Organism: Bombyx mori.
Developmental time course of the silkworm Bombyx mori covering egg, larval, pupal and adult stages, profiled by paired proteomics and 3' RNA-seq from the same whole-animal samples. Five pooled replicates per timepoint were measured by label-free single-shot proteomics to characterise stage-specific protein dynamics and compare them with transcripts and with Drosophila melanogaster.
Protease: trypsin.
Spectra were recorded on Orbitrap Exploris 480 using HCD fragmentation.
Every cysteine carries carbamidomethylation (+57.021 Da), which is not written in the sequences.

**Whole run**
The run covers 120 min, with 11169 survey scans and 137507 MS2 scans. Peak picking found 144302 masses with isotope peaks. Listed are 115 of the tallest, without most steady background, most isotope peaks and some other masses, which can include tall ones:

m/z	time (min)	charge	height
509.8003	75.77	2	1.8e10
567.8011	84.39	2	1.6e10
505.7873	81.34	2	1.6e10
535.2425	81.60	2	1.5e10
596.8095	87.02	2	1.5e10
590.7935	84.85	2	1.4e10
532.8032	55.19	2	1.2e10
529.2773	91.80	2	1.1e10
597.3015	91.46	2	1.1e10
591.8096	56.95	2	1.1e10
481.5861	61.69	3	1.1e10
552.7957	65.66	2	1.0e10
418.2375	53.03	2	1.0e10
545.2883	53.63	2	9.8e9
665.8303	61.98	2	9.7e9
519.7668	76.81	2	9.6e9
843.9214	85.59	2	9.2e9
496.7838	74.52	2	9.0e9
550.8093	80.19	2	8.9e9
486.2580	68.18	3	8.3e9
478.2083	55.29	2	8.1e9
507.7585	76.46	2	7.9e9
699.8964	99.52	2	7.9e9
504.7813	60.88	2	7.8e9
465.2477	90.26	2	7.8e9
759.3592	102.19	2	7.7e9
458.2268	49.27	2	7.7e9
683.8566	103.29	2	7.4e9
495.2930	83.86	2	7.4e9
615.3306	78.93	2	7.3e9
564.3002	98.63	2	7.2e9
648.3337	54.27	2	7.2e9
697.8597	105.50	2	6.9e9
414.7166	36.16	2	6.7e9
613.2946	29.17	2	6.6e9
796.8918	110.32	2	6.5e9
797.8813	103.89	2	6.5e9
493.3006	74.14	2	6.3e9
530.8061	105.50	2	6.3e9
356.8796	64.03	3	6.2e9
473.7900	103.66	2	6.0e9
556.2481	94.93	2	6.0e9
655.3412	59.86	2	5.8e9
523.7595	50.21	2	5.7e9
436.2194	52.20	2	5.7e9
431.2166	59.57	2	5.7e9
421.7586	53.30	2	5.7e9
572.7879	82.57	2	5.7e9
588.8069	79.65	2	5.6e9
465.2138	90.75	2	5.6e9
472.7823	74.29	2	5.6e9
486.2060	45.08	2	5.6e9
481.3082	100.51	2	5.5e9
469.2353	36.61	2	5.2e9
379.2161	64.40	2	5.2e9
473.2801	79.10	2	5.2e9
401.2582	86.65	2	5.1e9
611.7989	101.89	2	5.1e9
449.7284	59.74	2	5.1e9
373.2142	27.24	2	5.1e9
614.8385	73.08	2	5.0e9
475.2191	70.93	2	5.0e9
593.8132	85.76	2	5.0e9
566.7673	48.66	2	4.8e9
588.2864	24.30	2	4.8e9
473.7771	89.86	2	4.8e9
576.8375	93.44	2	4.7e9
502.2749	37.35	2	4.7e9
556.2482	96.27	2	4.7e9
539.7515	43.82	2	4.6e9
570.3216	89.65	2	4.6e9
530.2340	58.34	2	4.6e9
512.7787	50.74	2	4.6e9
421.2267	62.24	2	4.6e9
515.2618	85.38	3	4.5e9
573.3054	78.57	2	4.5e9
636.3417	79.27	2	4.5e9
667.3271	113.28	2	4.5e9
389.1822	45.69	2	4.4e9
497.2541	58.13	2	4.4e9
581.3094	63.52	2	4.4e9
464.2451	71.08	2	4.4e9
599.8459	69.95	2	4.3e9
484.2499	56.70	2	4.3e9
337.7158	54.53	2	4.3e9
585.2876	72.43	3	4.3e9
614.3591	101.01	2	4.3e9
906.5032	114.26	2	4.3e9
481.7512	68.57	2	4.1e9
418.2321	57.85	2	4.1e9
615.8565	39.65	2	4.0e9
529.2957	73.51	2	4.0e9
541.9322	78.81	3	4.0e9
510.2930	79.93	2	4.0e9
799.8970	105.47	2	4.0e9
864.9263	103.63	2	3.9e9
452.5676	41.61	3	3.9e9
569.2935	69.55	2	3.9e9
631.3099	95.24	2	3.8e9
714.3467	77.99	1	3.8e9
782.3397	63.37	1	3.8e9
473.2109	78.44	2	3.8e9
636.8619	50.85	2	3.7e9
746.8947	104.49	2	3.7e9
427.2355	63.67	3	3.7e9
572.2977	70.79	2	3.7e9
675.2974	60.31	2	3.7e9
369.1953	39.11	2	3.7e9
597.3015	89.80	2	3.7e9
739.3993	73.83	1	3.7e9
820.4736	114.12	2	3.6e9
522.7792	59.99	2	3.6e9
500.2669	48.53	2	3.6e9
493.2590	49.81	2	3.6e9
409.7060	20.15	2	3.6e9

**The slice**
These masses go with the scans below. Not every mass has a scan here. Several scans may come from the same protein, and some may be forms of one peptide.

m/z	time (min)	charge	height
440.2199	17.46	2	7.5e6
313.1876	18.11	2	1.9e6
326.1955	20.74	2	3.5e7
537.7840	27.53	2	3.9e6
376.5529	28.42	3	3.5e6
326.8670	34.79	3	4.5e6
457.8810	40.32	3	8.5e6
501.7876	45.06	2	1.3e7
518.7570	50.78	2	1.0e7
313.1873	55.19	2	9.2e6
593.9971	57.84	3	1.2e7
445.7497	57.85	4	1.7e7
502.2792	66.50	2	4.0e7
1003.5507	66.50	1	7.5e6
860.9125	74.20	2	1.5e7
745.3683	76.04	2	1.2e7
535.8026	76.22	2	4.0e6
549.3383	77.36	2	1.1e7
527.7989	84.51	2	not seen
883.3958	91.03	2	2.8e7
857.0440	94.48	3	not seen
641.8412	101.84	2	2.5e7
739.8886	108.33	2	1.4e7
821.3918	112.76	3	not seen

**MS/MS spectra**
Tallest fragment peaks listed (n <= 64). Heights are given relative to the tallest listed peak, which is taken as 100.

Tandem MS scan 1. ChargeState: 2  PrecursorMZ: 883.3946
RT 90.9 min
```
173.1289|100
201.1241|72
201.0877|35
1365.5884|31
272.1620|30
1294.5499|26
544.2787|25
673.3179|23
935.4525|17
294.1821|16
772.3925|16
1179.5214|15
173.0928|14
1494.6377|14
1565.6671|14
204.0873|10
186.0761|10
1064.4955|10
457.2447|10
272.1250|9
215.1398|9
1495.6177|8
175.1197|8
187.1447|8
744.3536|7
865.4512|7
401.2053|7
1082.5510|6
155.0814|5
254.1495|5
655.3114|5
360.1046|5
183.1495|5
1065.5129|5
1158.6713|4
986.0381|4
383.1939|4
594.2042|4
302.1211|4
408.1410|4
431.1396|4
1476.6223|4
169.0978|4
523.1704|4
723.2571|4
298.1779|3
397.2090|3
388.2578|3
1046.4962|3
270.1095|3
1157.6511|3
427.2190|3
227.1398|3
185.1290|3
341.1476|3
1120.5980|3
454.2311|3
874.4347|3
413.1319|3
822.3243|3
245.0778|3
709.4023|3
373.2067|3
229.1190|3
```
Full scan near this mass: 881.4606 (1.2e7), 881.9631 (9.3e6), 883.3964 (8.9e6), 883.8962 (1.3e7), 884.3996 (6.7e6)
Interpreted peaks: 294.1821 -> y2 +FK, 457.2447 -> y3 +Y, 544.2787 -> y4 +S, 673.3179 -> y5 +E, 772.3925 -> y6 +V, 935.4525 -> y7 +Y, 1064.4955 -> y8 +E, 1179.5214 -> y9 +D, 1294.5499 -> y10 +D, 1365.5884 -> y11 +A, 1494.6377 -> y12 +E, 1565.6671 -> y13 +A, 201.1241 -> b2 +SL, 272.1620 -> b3 +A, 401.2053 -> b4 +E, 655.3114 -> y5-H2O, 1476.6223 -> y12-H2O, 254.1495 -> b3-H2O, 383.1939 -> b4-H2O, 454.2311 -> b5-H2O, 173.1289 -> a2, 373.2067 -> a4, 173.0928 -> AE-CO internal, 185.1290 -> LA internal, 201.0877 -> AE internal, 229.1190 -> VE internal, 245.0778 -> DE internal, 272.1250 -> AEA internal, 360.1046 -> DDE internal, 408.1410 -> DEY internal, 431.1396 -> EADD internal, 523.1704 -> DDEY internal
Possible identities:
1. SLAEADDEYVESYFK (99%)

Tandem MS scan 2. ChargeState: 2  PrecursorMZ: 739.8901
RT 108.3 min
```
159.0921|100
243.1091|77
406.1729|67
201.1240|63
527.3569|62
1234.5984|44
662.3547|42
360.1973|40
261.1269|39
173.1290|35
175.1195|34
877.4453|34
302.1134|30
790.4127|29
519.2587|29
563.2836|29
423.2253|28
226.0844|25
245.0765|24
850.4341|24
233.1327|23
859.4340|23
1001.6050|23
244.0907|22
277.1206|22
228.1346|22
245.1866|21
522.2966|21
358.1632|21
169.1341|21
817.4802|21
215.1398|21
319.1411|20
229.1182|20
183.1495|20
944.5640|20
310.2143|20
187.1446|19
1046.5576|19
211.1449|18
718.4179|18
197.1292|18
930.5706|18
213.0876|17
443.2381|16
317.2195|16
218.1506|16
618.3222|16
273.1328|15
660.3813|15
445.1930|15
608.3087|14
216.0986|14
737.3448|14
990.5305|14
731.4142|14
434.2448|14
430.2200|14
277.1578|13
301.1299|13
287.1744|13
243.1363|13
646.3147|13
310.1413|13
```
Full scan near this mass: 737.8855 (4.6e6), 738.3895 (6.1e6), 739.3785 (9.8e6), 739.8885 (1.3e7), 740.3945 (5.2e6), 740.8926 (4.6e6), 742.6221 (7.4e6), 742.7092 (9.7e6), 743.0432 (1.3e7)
Interpreted peaks: 245.1866 -> y2 +LL, 287.1744 -> b3 +TGK, 434.2448 -> b4 +F, 563.2836 -> b5 +E, 662.3547 -> b6 +V, 790.4127 -> b7 +Q, 877.4453 -> b8 +S, 990.5305 -> b9 +I, 1234.5984 -> b11 +ED, 859.4340 -> b8-H2O, 430.2200 -> b8-H2O^2
Possible identities:
1. TGKFEVQSIEDLL (95%)

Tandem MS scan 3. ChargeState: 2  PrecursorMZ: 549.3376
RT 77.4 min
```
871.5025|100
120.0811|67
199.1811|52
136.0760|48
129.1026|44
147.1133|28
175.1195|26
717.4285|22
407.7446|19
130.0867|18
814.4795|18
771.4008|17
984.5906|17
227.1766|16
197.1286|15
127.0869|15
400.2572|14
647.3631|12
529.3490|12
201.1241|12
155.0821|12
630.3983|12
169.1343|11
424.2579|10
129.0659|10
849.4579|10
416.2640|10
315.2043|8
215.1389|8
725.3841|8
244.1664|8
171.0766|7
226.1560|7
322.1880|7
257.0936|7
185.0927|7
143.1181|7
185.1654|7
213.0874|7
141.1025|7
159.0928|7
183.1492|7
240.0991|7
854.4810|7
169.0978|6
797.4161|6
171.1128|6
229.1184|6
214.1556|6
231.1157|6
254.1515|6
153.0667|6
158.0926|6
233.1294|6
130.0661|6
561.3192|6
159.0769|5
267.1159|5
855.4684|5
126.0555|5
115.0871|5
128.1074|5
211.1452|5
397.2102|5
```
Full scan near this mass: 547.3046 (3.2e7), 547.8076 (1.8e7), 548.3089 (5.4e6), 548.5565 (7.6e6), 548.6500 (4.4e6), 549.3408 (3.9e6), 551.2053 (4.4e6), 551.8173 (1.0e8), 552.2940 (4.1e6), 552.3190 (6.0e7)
Interpreted peaks: 175.1195 -> y1 +R, 416.2640 -> y3 +IQ, 529.3490 -> y4 +L, 630.3983 -> y5 +T, 717.4285 -> y6 +S, 814.4795 -> y7 +P, 407.7446 -> y7^2, 871.5025 -> y8 +G, 984.5906 -> y9 +L, 227.1766 -> b2 +IL, 158.0926 -> y1-NH3, 854.4810 -> y8-NH3, 199.1811 -> a2
Possible identities:
1. ILGPSTLIQR (99%)

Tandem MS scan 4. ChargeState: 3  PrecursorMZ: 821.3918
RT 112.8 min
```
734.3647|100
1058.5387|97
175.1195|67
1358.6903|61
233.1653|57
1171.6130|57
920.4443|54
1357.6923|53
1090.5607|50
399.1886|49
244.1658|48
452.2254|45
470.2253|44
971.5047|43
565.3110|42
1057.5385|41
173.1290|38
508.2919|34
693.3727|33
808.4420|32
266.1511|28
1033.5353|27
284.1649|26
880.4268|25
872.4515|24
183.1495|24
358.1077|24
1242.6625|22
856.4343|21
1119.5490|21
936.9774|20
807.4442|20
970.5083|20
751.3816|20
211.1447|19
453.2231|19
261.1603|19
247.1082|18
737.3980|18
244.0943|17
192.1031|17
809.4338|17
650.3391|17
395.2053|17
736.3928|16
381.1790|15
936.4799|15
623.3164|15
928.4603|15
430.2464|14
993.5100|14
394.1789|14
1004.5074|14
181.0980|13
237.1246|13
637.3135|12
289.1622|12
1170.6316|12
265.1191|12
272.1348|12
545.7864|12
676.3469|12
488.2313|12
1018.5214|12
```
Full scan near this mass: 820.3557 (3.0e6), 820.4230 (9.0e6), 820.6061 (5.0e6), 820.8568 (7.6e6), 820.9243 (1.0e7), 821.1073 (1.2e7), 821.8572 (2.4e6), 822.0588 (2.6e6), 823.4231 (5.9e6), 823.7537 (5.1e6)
Interpreted peaks: 175.1195 -> y1 +R, 637.3135 -> y4 +WFE, 734.3647 -> y5 +P, 920.4443 -> y6 +W, 1033.5353 -> y7 +I, 261.1603 -> b2 +FL, 1119.5490 -> b11, 233.1653 -> a2, 244.0943 -> GGE internal, 430.2464 -> KPGF internal
Possible identities:
1. FLGGEKPGFADYM[Oxidation]IWPWFER (90%)

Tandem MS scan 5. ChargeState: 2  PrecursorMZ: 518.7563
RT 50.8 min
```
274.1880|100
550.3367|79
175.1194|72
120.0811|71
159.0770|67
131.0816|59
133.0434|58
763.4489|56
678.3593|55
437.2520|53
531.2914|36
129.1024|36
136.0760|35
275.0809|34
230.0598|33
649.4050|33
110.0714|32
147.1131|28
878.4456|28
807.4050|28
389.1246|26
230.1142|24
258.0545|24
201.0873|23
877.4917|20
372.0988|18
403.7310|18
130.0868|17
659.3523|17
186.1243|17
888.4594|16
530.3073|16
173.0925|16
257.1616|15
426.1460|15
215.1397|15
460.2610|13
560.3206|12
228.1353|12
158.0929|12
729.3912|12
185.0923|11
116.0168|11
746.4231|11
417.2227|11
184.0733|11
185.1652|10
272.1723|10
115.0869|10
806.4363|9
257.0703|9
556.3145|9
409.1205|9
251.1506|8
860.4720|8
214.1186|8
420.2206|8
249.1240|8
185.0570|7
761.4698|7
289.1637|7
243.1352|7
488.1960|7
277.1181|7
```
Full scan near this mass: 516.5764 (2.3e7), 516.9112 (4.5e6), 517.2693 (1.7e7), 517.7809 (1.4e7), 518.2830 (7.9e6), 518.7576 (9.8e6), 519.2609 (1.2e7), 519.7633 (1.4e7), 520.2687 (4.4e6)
Interpreted peaks: 175.1194 -> y1 +R, 274.1880 -> y2 +V, 531.2914 -> y5 +AAD, 678.3593 -> y6 +F, 807.4050 -> y7 +E, 878.4456 -> y8 +A, 159.0770 -> b2 +SA, 230.1142 -> b3 +A, 158.0929 -> y1-NH3, 257.1616 -> y2-NH3, 131.0816 -> a2, 120.0811 -> F immonium
Possible identities:
1. SAAEFAADVR (99%)

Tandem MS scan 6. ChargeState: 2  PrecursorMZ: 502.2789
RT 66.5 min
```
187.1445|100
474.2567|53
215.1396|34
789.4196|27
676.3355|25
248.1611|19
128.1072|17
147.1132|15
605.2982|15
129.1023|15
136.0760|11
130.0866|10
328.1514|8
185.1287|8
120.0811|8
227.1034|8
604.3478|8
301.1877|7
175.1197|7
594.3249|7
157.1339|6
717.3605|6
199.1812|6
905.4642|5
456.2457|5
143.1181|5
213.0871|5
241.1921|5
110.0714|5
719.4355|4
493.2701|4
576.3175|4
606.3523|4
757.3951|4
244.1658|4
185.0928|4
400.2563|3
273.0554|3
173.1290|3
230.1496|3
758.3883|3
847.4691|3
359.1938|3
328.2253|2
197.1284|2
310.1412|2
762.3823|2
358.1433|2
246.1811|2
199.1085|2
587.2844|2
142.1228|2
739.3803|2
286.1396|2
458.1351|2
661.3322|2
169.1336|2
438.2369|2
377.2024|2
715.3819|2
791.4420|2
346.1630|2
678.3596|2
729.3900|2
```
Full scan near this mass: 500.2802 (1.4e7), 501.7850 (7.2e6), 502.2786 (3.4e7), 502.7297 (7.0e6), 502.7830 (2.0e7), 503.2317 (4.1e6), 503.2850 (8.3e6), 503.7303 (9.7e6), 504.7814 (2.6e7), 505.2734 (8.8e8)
Interpreted peaks: 147.1132 -> y1 +K, 248.1611 -> y2 +T, 377.2024 -> y3 +E, 474.2567 -> y4 +P, 605.2982 -> y5 +M, 676.3355 -> y6 +A, 789.4196 -> y7 +I, 215.1396 -> b2 +TL, 328.2253 -> b3 +I, 129.1023 -> y1-H2O, 130.0866 -> y1-NH3, 230.1496 -> y2-H2O, 359.1938 -> y3-H2O, 456.2457 -> y4-H2O, 587.2844 -> y5-H2O, 197.1284 -> b2-H2O, 187.1445 -> a2, 493.2701 -> parent-H2O^2, 157.1339 -> IA-CO internal, 185.1287 -> IA internal, 199.1085 -> PE-CO internal, 227.1034 -> PE internal, 310.1412 -> PET-H2O internal, 328.1514 -> PET internal, 358.1433 -> MPE internal
Possible identities:
1. TLIAMPETK (99%)

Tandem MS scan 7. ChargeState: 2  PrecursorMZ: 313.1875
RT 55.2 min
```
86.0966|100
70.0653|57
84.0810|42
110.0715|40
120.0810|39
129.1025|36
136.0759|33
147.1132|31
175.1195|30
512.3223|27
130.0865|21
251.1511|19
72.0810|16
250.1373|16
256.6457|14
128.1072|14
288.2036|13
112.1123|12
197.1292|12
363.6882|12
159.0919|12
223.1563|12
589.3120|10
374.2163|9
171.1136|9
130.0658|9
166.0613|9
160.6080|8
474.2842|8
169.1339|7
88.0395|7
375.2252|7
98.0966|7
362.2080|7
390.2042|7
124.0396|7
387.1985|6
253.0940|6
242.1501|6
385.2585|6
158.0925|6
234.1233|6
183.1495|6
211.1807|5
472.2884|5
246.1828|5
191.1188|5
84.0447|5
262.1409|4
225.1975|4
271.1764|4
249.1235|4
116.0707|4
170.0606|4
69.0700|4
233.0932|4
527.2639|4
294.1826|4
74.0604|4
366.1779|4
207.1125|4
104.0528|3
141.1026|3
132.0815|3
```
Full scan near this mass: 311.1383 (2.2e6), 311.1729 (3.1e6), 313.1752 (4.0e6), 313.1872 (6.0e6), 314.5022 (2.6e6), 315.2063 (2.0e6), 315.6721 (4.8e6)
Interpreted peaks: 147.1132 -> y1 +K, 129.1025 -> y1-H2O, 130.0865 -> y1-NH3, 141.1026 -> a2, 70.0653 -> P immonium, 84.0810 -> K-NH3 immonium
Possible identities:
1. APAAPAK (60%)
2. another sequence or form (40%)

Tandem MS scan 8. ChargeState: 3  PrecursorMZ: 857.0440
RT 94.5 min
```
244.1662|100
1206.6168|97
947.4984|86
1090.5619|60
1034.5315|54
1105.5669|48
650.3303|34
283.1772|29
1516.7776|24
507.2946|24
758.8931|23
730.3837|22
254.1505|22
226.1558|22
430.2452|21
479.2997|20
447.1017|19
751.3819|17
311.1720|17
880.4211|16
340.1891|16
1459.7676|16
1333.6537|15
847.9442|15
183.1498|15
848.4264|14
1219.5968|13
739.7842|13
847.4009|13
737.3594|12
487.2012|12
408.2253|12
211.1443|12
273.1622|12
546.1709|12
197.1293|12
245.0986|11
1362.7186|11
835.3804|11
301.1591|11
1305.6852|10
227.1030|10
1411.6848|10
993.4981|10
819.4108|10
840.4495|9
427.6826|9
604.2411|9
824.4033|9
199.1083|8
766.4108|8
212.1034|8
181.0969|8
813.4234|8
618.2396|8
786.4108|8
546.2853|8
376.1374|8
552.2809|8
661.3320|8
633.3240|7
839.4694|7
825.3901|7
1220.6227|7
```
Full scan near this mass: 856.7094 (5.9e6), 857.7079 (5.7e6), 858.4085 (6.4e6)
Interpreted peaks: none made
Possible identities: none found

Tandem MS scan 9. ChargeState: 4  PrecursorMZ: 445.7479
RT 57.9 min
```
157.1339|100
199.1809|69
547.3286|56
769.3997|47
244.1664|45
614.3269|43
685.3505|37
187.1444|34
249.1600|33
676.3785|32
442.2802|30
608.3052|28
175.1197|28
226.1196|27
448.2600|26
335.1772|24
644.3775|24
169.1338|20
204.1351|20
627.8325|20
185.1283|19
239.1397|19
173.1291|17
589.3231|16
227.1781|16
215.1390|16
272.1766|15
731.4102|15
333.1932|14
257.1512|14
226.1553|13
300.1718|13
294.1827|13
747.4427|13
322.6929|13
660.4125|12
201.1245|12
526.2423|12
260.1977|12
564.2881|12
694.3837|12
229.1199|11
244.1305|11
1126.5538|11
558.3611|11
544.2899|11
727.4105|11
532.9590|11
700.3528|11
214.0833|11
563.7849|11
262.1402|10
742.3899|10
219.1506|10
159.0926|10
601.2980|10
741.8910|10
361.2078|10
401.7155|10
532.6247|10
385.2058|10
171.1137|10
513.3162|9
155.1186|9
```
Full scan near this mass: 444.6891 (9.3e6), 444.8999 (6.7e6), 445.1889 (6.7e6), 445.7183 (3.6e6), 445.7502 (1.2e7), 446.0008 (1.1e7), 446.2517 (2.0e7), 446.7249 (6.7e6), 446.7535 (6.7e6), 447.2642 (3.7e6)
Interpreted peaks: 244.1664 -> y2 +PK, 544.2899 -> y4 +WN, 769.3997 -> y6 +PQ, 385.2058 -> y6^2, 1126.5538 -> y9 +DNK, 563.7849 -> y9^2, 627.8325 -> y10^2 +K, 685.3505 -> y11^2 +D, 741.8910 -> y12^2 +I, 532.6247 -> y13^3 +L, 185.1283 -> b2 +AL, 226.1553 -> y2-H2O, 157.1339 -> a2, 526.2423 -> PQWN internal, 159.0926 -> W immonium, 532.9590 -> y13^3 13C, 564.2881 -> y9^2 13C, 742.3899 -> y12^2 13C
Possible identities:
1. ALLIDKDNKPQWNPK (99%)
Likely interfering peptide: GSSIVLMGK, 2+, precursor 446.25. Ions: 204.1351 -> y2, 335.1772 -> y3, 448.2600 -> y4, 547.3286 -> y5, 660.4125 -> y6, 747.4427 -> y7

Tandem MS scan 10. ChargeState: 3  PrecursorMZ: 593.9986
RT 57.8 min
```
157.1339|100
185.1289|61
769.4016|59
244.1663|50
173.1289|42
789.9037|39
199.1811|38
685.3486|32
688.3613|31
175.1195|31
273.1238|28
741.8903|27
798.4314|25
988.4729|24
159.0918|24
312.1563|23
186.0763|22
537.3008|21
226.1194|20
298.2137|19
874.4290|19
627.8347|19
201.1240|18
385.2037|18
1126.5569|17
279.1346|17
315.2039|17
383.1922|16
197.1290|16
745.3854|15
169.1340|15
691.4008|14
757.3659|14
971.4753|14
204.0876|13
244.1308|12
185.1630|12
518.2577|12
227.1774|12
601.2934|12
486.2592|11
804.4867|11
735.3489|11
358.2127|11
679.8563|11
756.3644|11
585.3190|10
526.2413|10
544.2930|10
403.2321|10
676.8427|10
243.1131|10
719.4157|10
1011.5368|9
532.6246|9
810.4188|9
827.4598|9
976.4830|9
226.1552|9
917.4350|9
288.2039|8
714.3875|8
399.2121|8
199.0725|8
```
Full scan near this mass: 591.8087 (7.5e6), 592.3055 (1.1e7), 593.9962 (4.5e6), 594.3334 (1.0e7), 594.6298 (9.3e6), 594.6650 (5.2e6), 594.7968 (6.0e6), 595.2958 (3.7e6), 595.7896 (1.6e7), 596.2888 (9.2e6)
Same neutral mass as scan 9, in a different charge state and at about the same time. The peaks in common include scan 9's y4, y6, y6^2, y9, y10^2, y11^2, y12^2 and y13^3.
Interpreted peaks: 244.1663 -> y2 +PK, 358.2127 -> y3 +N, 544.2930 -> y4 +W, 769.4016 -> y6 +PQ, 385.2037 -> y6^2, 1011.5368 -> y8 +NK, 1126.5569 -> y9 +D, 627.8347 -> y10^2 +K, 685.3486 -> y11^2 +D, 741.8903 -> y12^2 +I, 798.4314 -> y13^2 +L, 532.6246 -> y13^3, 185.1289 -> b2 +AL, 298.2137 -> b3 +L, 226.1552 -> y2-H2O, 157.1339 -> a2, 199.1811 -> LL-CO internal, 226.1194 -> PQ internal, 227.1774 -> LL internal, 244.1308 -> DK internal, 526.2413 -> PQWN internal, 159.0918 -> W immonium
Possible identities:
1. ALLIDKDNKPQWNPK (99%)

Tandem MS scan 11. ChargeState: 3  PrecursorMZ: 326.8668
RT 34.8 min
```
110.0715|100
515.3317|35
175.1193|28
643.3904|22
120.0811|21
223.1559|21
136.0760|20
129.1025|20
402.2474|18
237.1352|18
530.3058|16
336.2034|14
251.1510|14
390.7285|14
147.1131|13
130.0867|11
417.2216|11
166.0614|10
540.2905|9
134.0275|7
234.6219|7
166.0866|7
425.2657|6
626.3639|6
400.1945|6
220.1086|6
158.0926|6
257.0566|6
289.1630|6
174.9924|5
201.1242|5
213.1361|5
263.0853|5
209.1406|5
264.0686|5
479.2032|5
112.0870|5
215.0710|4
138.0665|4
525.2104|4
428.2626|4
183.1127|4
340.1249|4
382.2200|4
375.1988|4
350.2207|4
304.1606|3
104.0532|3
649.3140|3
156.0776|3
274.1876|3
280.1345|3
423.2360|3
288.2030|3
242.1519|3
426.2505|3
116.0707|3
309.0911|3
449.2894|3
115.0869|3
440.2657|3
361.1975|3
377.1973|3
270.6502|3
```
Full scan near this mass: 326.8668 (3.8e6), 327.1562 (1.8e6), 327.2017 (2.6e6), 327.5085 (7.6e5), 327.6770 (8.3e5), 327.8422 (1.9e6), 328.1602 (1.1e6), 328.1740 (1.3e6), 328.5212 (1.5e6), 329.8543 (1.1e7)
Interpreted peaks: 175.1193 -> y1 +R, 289.1630 -> y2 +N, 417.2216 -> y3 +Q, 530.3058 -> y4 +I, 643.3904 -> y5 +I, 390.7285 -> y6^2 +H, 440.2657 -> y7^2 +V, 336.2034 -> b3 +VVH, 449.2894 -> b4 +I, 158.0926 -> y1-NH3, 400.1945 -> y3-NH3, 626.3639 -> y5-NH3, 350.2207 -> VHI internal, 110.0715 -> H immonium, 112.0870 -> R-NH3 immonium
Possible identities:
1. VVHIIQNR (99%)

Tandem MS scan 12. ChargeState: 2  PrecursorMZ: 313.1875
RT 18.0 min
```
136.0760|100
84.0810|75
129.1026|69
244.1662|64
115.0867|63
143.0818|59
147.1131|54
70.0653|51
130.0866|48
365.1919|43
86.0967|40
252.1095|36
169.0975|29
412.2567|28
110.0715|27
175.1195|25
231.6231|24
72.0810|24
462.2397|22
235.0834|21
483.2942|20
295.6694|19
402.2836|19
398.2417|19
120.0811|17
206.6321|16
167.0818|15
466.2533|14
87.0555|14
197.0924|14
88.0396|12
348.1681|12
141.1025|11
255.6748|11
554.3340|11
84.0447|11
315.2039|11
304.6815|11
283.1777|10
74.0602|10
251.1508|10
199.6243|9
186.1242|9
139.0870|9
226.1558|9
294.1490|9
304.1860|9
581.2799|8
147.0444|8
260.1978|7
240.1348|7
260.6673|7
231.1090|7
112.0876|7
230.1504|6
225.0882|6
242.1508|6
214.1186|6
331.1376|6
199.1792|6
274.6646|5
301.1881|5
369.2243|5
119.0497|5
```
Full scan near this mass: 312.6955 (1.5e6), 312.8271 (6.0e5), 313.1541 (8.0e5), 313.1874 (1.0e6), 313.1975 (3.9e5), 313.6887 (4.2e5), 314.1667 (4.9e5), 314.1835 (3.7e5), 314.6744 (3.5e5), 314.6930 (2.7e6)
Interpreted peaks: 147.1131 -> y1 +K, 244.1662 -> y2 +P, 315.2039 -> y3 +A, 412.2567 -> y4 +P, 206.6321 -> y4^2, 483.2942 -> y5 +A, 242.1508 -> y5^2, 554.3340 -> y6 +A, 143.0818 -> b2 +AA, 214.1186 -> b3 +A, 129.1026 -> y1-H2O, 130.0866 -> y1-NH3, 226.1558 -> y2-H2O, 115.0867 -> a2, 186.1242 -> a3, 304.1860 -> parent-H2O^2, 240.1348 -> AAP internal, 70.0653 -> P immonium, 84.0810 -> K-NH3 immonium
Possible identities:
1. AAAPAPK (90%)

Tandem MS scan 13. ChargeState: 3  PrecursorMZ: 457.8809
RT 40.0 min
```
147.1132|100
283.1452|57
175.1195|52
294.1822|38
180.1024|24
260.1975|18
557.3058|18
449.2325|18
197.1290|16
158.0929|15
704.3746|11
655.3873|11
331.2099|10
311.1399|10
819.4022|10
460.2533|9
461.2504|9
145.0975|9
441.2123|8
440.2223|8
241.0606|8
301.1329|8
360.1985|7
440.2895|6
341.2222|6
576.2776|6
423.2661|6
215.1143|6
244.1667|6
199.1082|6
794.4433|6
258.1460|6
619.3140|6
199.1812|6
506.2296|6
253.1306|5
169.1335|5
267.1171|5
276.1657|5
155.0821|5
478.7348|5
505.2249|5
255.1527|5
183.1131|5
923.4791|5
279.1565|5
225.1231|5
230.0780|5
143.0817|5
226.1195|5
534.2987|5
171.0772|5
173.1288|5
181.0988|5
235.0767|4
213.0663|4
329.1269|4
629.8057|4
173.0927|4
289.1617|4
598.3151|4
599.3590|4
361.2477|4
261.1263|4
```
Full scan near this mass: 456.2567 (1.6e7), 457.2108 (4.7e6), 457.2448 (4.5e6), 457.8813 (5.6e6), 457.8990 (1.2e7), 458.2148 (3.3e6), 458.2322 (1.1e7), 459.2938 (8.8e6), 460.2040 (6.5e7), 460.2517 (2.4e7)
Interpreted peaks: 175.1195 -> y1 +R, 331.2099 -> y3 +GV, 460.2533 -> y4 +E, 557.3058 -> y5 +P, 279.1565 -> y5^2, 704.3746 -> y6 +F, 819.4022 -> y7 +D, 478.7348 -> y8^2 +H, 173.0927 -> b2 +AT, 158.0929 -> y1-NH3, 155.0821 -> b2-H2O, 145.0975 -> a2
Possible identities:
1. ATENHDFPEGVR (99%)

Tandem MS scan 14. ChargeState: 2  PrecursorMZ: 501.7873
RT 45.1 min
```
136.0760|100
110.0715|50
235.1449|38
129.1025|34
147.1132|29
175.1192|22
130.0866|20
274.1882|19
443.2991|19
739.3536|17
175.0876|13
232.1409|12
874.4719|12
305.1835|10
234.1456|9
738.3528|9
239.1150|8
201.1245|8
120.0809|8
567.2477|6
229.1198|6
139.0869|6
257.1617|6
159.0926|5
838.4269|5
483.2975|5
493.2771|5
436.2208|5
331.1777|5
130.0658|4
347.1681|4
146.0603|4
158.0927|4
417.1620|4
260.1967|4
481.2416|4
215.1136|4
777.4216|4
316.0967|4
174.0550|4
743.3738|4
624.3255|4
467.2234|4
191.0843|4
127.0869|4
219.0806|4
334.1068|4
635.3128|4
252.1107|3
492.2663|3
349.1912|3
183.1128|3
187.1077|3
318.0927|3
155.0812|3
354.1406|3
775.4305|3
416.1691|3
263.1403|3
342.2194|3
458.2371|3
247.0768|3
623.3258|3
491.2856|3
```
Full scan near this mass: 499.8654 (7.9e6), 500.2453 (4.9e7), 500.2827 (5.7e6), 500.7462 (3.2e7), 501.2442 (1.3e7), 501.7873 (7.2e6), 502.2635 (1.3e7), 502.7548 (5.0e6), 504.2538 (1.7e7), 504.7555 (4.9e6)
Interpreted peaks: 147.1132 -> y1 +K, 260.1967 -> y2 +I, 777.4216 -> y7, 874.4719 -> y8 +P, 743.3738 -> b7, 129.1025 -> y1-H2O, 130.0866 -> y1-NH3, 201.1245 -> y4-NH3^2, 624.3255 -> b6-H2O, 493.2771 -> parent-NH3^2
Possible identities:
1. KPMDLGTIK (90%)

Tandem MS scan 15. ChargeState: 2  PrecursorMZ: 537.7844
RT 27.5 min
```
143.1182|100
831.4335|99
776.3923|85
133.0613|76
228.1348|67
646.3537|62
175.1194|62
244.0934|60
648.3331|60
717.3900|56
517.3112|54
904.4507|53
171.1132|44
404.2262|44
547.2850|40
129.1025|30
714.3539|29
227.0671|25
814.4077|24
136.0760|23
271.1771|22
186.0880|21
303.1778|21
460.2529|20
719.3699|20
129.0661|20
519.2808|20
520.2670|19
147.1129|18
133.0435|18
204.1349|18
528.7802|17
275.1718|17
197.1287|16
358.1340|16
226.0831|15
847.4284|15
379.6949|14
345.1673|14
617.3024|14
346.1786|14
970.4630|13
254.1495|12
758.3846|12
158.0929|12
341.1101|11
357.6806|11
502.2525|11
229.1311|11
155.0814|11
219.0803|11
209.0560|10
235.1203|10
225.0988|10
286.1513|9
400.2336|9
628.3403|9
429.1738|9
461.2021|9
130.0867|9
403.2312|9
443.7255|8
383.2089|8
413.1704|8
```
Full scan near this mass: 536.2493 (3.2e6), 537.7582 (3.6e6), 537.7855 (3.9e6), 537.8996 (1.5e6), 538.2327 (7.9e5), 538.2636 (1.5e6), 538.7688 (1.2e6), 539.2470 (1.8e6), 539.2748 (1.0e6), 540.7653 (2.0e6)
Interpreted peaks: 147.1129 -> y1 +K, 204.1349 -> y2 +G, 275.1718 -> y3 +A, 403.2312 -> y5 +GA, 460.2529 -> y6 +G, 547.2850 -> y7 +S, 648.3331 -> y8 +T, 719.3699 -> y9 +A, 776.3923 -> y10 +G, 847.4284 -> y11 +A, 904.4507 -> y12 +G, 171.1132 -> b2 +GL, 228.1348 -> b3 +G, 129.1025 -> y1-H2O, 130.0867 -> y1-NH3, 758.3846 -> y10-H2O, 379.6949 -> y10-H2O^2, 443.7255 -> y12-H2O^2, 143.1182 -> a2, 528.7802 -> parent-H2O^2, 186.0880 -> GAG internal
Possible identities:
1. GLGAGATSGGAAGK (90%)
Likely interfering peptide: DQNAEITQR, 2+, precursor 537.76. Ions: 175.1194 -> y1, 244.0934 -> b2, 303.1778 -> y2, 358.1340 -> b3, 404.2262 -> y3, 429.1738 -> b4, 517.3112 -> y4, 646.3537 -> y5, 717.3900 -> y6, 831.4335 -> y7

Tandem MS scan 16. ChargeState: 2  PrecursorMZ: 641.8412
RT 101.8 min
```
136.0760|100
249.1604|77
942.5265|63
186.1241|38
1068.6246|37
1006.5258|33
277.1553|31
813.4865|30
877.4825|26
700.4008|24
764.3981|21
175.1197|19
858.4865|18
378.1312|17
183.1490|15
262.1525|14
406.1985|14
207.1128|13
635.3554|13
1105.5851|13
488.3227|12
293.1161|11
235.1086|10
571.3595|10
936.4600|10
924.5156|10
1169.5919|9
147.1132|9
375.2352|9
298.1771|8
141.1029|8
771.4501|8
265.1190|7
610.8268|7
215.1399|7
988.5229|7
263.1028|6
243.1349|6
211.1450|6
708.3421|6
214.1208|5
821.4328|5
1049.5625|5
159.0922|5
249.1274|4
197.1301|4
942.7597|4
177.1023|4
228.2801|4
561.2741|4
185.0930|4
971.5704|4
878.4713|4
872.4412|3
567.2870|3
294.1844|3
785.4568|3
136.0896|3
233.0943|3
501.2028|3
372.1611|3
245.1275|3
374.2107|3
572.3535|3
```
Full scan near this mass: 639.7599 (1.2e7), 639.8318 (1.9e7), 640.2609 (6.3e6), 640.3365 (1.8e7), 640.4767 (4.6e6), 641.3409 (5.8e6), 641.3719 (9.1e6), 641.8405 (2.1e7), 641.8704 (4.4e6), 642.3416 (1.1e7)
Interpreted peaks: 175.1197 -> y1 +R, 262.1525 -> y2 +S, 375.2352 -> y3 +L, 488.3227 -> y4 +L, 635.3554 -> y5 +M[Oxidation], 764.3981 -> y6 +E, 877.4825 -> y7 +L, 1006.5258 -> y8 +E, 1169.5919 -> y9 +Y, 277.1553 -> b2 +LY, 406.1985 -> b3 +E, 245.1275 -> y2-NH3, 571.3595 -> y5-CH4SO, 700.4008 -> y6-CH4SO, 813.4865 -> y7-CH4SO, 942.5265 -> y8-CH4SO, 988.5229 -> y8-H2O, 1105.5851 -> y9-CH4SO, 249.1604 -> a2, 215.1399 -> EL-CO internal, 243.1349 -> EL internal, 265.1190 -> YE-CO internal, 293.1161 -> YE internal, 374.2107 -> M[Oxidation]LL internal, 136.0760 -> Y immonium
Possible identities:
1. LYELEM[Oxidation]LLSR (99%)
Likely interfering peptide: SFIDLFNANSR, 2+, precursor 642.32. Ions: 235.1086 -> b2, 561.2741 -> y5, 708.3421 -> y6, 821.4328 -> y7, 936.4600 -> y8

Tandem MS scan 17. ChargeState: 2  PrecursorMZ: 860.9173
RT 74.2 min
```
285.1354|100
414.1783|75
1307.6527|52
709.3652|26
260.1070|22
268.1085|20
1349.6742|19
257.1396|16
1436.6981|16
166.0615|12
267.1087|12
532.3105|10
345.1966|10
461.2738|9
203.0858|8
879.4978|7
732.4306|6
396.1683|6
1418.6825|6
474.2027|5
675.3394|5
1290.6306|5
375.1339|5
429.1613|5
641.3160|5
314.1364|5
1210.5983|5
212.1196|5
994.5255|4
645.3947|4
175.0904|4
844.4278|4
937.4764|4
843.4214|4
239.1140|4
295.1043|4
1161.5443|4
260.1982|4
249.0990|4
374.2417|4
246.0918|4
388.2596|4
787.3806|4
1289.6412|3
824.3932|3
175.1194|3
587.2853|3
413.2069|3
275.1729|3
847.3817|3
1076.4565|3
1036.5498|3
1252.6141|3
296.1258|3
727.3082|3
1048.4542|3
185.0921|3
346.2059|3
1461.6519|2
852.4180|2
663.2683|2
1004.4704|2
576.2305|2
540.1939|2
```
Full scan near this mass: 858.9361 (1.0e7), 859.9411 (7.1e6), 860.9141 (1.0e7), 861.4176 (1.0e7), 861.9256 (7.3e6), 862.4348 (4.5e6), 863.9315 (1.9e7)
Interpreted peaks: 260.1982 -> y2 +IK, 374.2417 -> y3 +N, 461.2738 -> y4 +S, 532.3105 -> y5 +A, 645.3947 -> y6 +L, 732.4306 -> y7 +S, 879.4978 -> y8 +F, 994.5255 -> y9 +D, 1210.5983 -> y11 +SE, 1307.6527 -> y12 +P, 1436.6981 -> y13 +E, 787.3806 -> y14^2 +H, 285.1354 -> b2 +FH, 414.1783 -> b3 +E, 727.3082 -> b6 +PSE, 1289.6412 -> y12-H2O, 1290.6306 -> y12-NH3, 1418.6825 -> y13-H2O, 396.1683 -> b3-H2O, 257.1396 -> a2, 185.0921 -> PS internal, 239.1140 -> HE-CO internal, 249.0990 -> HE-H2O internal, 267.1087 -> HE internal, 296.1258 -> EPS-H2O internal, 314.1364 -> EPS internal, 429.1613 -> PSED internal, 576.2305 -> PSEDF internal, 663.2683 -> PSEDFS internal
Possible identities:
1. FHEPSEDFSLASNIK (99%)

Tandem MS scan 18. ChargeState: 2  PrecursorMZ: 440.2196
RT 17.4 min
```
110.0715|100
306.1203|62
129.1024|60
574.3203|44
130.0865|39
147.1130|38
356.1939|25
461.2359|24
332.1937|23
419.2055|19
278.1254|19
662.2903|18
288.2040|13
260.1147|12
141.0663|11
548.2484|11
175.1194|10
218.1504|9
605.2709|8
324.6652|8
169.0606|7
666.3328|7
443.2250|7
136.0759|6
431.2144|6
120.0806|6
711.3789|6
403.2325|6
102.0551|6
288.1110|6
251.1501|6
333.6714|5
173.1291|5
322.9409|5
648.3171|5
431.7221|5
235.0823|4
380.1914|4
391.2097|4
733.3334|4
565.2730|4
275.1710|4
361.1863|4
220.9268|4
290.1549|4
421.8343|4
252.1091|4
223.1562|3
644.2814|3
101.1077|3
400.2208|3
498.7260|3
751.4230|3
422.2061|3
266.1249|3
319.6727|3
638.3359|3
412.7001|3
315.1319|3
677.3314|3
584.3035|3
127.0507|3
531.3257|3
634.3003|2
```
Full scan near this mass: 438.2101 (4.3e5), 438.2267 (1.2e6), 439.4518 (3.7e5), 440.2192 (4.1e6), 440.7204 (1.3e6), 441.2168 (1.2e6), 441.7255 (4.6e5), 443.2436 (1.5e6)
Interpreted peaks: 147.1130 -> y1 +K, 218.1504 -> y2 +A, 461.2359 -> y4 +NE, 419.2055 -> b3 +[Acetyl]-YGR, 662.2903 -> b5 +NE, 733.3334 -> b6 +A, 129.1024 -> y1-H2O, 130.0865 -> y1-NH3, 443.2250 -> y4-H2O, 644.2814 -> b5-H2O, 391.2097 -> a3, 431.2144 -> parent-H2O^2, 315.1319 -> NEA internal, 101.1077 -> K immonium, 102.0551 -> E immonium, 136.0759 -> Y immonium
Possible identities:
1. [Acetyl]-YGRNEAK (80%)
2. [Acetyl]-YGRENAK (5%)
3. another sequence or form (15%)

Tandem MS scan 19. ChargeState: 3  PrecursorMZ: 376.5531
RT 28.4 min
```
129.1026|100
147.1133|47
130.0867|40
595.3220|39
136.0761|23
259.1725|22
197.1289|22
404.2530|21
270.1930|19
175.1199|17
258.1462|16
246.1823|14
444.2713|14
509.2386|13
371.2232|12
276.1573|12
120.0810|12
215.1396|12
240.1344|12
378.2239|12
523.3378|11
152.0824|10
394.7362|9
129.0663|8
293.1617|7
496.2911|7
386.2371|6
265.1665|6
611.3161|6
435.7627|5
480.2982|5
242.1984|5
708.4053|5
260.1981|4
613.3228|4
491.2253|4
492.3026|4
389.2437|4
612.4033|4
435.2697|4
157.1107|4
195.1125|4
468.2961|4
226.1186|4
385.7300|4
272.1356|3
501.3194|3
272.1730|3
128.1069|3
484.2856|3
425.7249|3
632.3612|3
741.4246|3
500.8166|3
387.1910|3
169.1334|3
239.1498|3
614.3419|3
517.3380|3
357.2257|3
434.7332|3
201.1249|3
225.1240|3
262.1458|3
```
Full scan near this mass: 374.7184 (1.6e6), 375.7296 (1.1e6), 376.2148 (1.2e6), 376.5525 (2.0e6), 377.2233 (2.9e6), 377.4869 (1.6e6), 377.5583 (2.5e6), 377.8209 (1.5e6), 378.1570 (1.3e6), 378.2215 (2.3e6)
Interpreted peaks: 147.1133 -> y1 +K, 260.1981 -> y2 +L, 389.2437 -> y3 +E, 517.3380 -> y4 +K, 259.1725 -> y4^2, 632.3612 -> y5 +D, 270.1930 -> b2 +RL, 496.2911 -> b4 +PE, 611.3161 -> b5 +D, 434.7332 -> b7^2 +KE, 129.1026 -> y1-H2O, 130.0867 -> y1-NH3, 175.1199 -> b3-H2O^2, 240.1344 -> b4-NH3^2, 425.7249 -> b7-H2O^2, 242.1984 -> a2, 468.2961 -> a4
Possible identities:
1. RLPEDKELK (99%)

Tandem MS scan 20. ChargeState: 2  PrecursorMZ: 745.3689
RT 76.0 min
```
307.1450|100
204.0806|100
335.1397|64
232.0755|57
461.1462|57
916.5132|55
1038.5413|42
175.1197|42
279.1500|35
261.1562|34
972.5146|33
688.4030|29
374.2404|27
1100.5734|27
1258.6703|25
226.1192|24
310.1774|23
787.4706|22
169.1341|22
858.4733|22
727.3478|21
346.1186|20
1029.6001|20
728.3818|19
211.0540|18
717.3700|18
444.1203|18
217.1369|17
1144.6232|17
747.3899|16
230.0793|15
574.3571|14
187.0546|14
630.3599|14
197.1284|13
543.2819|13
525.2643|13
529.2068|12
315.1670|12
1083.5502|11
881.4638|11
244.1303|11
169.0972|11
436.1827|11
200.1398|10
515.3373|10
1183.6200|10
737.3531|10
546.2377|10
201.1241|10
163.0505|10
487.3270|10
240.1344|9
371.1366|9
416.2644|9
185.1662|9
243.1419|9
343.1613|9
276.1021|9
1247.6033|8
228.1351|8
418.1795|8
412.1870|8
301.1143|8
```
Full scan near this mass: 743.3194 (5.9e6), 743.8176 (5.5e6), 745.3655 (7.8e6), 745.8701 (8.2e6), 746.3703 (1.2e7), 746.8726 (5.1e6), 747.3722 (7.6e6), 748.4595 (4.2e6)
Interpreted peaks: 261.1562 -> y2 +NK, 374.2404 -> y3 +L, 487.3270 -> y4 +L, 574.3571 -> y5 +S, 688.4030 -> y6 +N, 787.4706 -> y7 +V, 916.5132 -> y8 +E, 1029.6001 -> y9 +I, 1144.6232 -> y10 +D, 1258.6703 -> y11 +N, 232.0755 -> b2 +CA, 346.1186 -> b3 +N, 461.1462 -> b4 +D, 244.1303 -> y2-NH3, 444.1203 -> b4-NH3, 204.0806 -> a2, 301.1143 -> AND internal, 315.1670 -> NSL internal, 343.1613 -> NDI internal
Possible identities:
1. CANDIEVNSLLNK (99%)
Likely interfering peptide: IMM[Oxidation]QNIDDVLQR, 2+, precursor 746.37. Ions: 175.1197 -> y1, 416.2644 -> y3, 630.3599 -> y5, 858.4733 -> y7, 972.5146 -> y8, 1100.5734 -> y9, 1247.6033 -> y10

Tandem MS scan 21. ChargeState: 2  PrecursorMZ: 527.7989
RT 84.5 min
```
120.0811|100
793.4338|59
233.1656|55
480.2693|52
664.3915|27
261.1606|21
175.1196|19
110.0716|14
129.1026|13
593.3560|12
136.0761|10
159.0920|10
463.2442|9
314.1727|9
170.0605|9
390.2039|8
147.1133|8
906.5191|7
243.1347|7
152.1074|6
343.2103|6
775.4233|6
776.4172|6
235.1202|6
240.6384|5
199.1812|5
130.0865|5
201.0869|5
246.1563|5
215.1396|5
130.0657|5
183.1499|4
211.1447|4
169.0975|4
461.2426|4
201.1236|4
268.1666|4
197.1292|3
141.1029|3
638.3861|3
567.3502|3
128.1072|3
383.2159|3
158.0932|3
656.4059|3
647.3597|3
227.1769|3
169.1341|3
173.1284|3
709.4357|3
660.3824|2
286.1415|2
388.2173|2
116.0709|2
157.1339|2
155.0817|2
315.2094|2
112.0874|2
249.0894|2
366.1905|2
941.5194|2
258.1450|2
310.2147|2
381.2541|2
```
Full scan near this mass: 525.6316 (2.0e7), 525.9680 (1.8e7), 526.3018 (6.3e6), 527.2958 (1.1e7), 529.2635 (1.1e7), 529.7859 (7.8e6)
Interpreted peaks: none made
Possible identities: unknown

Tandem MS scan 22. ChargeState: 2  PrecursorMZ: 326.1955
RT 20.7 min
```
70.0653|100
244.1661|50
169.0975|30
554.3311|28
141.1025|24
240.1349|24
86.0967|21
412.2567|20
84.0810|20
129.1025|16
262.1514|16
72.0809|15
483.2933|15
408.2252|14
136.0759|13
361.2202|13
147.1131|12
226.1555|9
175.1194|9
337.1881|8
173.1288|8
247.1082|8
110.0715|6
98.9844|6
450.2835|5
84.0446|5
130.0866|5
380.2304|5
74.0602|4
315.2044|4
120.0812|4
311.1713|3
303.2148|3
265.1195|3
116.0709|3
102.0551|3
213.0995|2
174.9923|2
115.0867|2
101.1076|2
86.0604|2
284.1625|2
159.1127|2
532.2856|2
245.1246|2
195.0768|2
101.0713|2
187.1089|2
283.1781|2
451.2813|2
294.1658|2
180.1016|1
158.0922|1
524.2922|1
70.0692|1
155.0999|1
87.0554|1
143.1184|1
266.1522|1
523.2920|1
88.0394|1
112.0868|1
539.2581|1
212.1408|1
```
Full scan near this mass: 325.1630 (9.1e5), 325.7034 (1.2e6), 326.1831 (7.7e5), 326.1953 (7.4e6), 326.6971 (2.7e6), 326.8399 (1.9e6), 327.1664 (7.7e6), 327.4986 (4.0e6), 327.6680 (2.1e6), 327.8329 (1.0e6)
Interpreted peaks: none made
Possible identities: unidentified

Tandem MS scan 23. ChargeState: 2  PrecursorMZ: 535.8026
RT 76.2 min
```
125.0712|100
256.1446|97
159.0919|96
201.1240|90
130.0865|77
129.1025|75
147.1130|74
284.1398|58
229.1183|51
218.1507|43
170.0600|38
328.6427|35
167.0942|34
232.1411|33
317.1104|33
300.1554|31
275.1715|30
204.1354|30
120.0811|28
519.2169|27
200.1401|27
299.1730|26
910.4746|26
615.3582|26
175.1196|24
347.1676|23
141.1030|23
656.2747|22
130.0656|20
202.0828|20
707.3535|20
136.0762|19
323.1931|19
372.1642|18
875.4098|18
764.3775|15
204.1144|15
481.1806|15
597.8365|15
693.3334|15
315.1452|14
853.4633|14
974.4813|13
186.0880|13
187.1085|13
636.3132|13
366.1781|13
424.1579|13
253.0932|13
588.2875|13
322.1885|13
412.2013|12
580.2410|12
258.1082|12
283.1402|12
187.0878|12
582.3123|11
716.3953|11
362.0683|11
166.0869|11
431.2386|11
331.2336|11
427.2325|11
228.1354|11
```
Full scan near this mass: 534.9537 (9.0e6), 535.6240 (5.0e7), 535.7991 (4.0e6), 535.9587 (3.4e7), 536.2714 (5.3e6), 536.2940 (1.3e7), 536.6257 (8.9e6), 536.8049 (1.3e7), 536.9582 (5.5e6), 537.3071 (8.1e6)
Interpreted peaks: 175.1196 -> y1 +R, 431.2386 -> y4 +ANA, 615.3582 -> y6 +AI, 229.1183 -> b2 +DL, 201.1240 -> a2
Possible identities:
1. DLNLAIANAR (45%)
2. another sequence or form (55%)

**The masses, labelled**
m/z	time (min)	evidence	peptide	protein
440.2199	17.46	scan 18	[Acetyl]-YGRNEAK (uncertain)	Chloride channel protein (A0A8R2HPA8), if the peptide is right
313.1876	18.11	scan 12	AAAPAPK	-
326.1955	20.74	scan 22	unknown	-
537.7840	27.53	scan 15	GLGAGATSGGAAGK	Bromodomain-containing protein 3 (A0A8R2M223)
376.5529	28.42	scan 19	RLPEDKELK	3-hydroxyisobutyryl-CoA hydrolase, mitochondrial (A0A8R2QV38)
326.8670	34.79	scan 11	VVHIIQNR	Bromodomain-containing protein 3 (A0A8R2M223)
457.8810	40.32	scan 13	ATENHDFPEGVR	3-hydroxyisobutyryl-CoA hydrolase, mitochondrial (A0A8R2QV38)
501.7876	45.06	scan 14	KPMDLGTIK	Bromodomain-containing protein 3 (A0A8R2M223)
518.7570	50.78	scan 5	SAAEFAADVR	Bromodomain-containing protein 3 (A0A8R2M223)
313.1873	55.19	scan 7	APAAPAK (uncertain)	Bromodomain-containing protein 3 (A0A8R2M223), if the peptide is right
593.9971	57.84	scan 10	ALLIDKDNKPQWNPK	3-hydroxyisobutyryl-CoA hydrolase, mitochondrial (A0A8R2QV38)
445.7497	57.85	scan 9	ALLIDKDNKPQWNPK	3-hydroxyisobutyryl-CoA hydrolase, mitochondrial (A0A8R2QV38)
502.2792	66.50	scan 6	TLIAMPETK	3-hydroxyisobutyryl-CoA hydrolase, mitochondrial (A0A8R2QV38)
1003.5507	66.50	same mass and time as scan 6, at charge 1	TLIAMPETK	3-hydroxyisobutyryl-CoA hydrolase, mitochondrial (A0A8R2QV38)
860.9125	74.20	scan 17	FHEPSEDFSLASNIK	3-hydroxyisobutyryl-CoA hydrolase, mitochondrial (A0A8R2QV38)
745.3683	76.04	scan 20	CANDIEVNSLLNK	3-hydroxyisobutyryl-CoA hydrolase, mitochondrial (A0A8R2QV38)
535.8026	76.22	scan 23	DLNLAIANAR (only a guess)	Chloride channel protein (A0A8R2HPA8), if the peptide is right
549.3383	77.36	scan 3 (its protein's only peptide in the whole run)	ILGPSTLIQR	Tyrosine aminotransferase (A0A8R2DMF5) (rests on one peptide)
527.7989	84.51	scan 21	unknown	-
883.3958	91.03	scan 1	SLAEADDEYVESYFK	3-hydroxyisobutyryl-CoA hydrolase, mitochondrial (A0A8R2QV38)
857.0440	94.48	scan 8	unknown	-
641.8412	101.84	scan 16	LYELEM[Oxidation]LLSR	3-hydroxyisobutyryl-CoA hydrolase, mitochondrial (A0A8R2QV38)
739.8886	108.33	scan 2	TGKFEVQSIEDLL	Glutathione S-transferase 13 (B0LKP6)
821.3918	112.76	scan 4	FLGGEKPGFADYM[Oxidation]IWPWFER	Glutathione S-transferase 13 (B0LKP6)

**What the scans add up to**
- Scans 1, 6, 9, 10, 13, 16, 17, 19 and 20: 8 peptides of 3-hydroxyisobutyryl-CoA hydrolase, mitochondrial (A0A8R2QV38). These scans cover residues 144-152, 203-240 and 310-360 of its 366 residues.
- Scans 2 and 4: 2 peptides of Glutathione S-transferase 13 (100141441, B0LKP6). These scans cover residues 165-184 and 235-247 of its 247 residues.
- Scans 5, 11, 14 and 15: 4 peptides of Bromodomain-containing protein 3 (A0A8R2M223). These scans cover residues 99-107, 437-446, 604-617 and 680-687 of its 1294 residues. Scan 7 may belong here too.